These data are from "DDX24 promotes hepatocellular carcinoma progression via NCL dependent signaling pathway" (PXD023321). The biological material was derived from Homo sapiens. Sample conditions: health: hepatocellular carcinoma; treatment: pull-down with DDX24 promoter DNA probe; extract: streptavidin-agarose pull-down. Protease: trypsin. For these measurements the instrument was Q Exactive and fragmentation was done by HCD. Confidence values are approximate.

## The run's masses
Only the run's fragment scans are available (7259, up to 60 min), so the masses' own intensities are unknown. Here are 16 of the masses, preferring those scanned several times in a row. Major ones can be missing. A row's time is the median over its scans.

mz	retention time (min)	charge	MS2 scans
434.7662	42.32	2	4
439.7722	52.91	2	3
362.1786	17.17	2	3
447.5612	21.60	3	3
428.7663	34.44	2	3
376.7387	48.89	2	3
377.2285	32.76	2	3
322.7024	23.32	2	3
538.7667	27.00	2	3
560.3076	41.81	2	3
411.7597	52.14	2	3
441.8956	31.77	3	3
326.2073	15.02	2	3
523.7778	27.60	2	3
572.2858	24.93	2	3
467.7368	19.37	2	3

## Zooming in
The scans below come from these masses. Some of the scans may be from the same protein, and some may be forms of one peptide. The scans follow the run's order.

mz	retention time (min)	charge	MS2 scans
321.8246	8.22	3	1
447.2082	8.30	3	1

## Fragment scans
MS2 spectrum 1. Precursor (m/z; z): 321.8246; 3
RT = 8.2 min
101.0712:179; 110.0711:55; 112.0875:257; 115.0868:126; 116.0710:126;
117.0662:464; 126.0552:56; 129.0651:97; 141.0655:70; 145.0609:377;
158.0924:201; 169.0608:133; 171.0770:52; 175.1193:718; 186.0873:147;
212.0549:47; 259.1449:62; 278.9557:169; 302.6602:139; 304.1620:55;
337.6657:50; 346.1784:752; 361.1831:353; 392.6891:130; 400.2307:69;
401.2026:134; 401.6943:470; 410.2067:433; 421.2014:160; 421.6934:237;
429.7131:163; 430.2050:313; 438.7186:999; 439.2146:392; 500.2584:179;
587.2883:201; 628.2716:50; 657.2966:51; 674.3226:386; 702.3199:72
Fragment assignments:
y8++: 438.72
y6++: 346.18
y1: 175.12
y7-NH3++: 401.69
a2: 117.07
y7++: 410.21
y6-NH3: 674.32
b2: 145.06
y3: 361.18
y8-NH3++: 430.21
imm R-NH3: 112.09
y1-NH3: 158.09
y5-NH3: 587.29
y4-NH3: 500.26
imm Q: 101.07
y8-H2O++: 429.71
internal-GQ: 186.09
y5++: 302.66
y7-H2O++: 401.20
y4++: 259.14
y2: 304.16
y6-NH3++: 337.67
Shortlist:
1) SGQSSRGER | 0.99
Protein: Hornerin (HRNR, Q86YZ3), a common contaminant

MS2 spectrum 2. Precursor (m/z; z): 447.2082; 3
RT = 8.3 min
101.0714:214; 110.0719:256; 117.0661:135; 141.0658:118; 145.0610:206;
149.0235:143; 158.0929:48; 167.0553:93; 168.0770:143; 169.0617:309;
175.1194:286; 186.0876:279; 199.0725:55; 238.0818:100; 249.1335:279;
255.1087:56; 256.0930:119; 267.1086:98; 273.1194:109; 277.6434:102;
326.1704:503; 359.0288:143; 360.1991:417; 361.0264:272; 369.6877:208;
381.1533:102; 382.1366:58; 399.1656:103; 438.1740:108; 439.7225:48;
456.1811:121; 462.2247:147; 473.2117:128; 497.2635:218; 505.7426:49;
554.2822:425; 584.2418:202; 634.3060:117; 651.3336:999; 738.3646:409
Fragment assignments:
y6: 651.33
y6++: 326.17
y5: 554.28
y3: 360.20
y7: 738.36
b2-NH3: 169.06
y1: 175.12
b2: 186.09
y4++: 249.13
imm H: 110.07
y4: 497.26
a1: 101.07
y7++: 369.69
internal-GS: 145.06
b7-H2O: 584.24
y9++: 462.22
b2-H2O: 168.08
internal-GS-CO: 117.07
b6-H2O: 456.18
b3-NH3: 256.09
y6-NH3: 634.31
b3: 273.12
b5-H2O: 399.17
y5++: 277.64
b3-H2O: 255.11
y10++: 505.74
a2: 158.09
Shortlist:
1) QGSGSGQSPGHGQR | 0.99
Protein: Hornerin (HRNR, Q86YZ3), a common contaminant

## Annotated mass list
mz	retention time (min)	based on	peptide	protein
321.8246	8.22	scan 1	SGQSSRGER	HRNR, a contaminant
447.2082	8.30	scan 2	QGSGSGQSPGHGQR	HRNR, a contaminant

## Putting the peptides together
- Scans 1 and 2: 2 peptides of Hornerin (HRNR, Q86YZ3), a common contaminant. These scans cover residues 264-272 and 1118-1131 of its 2850 residues.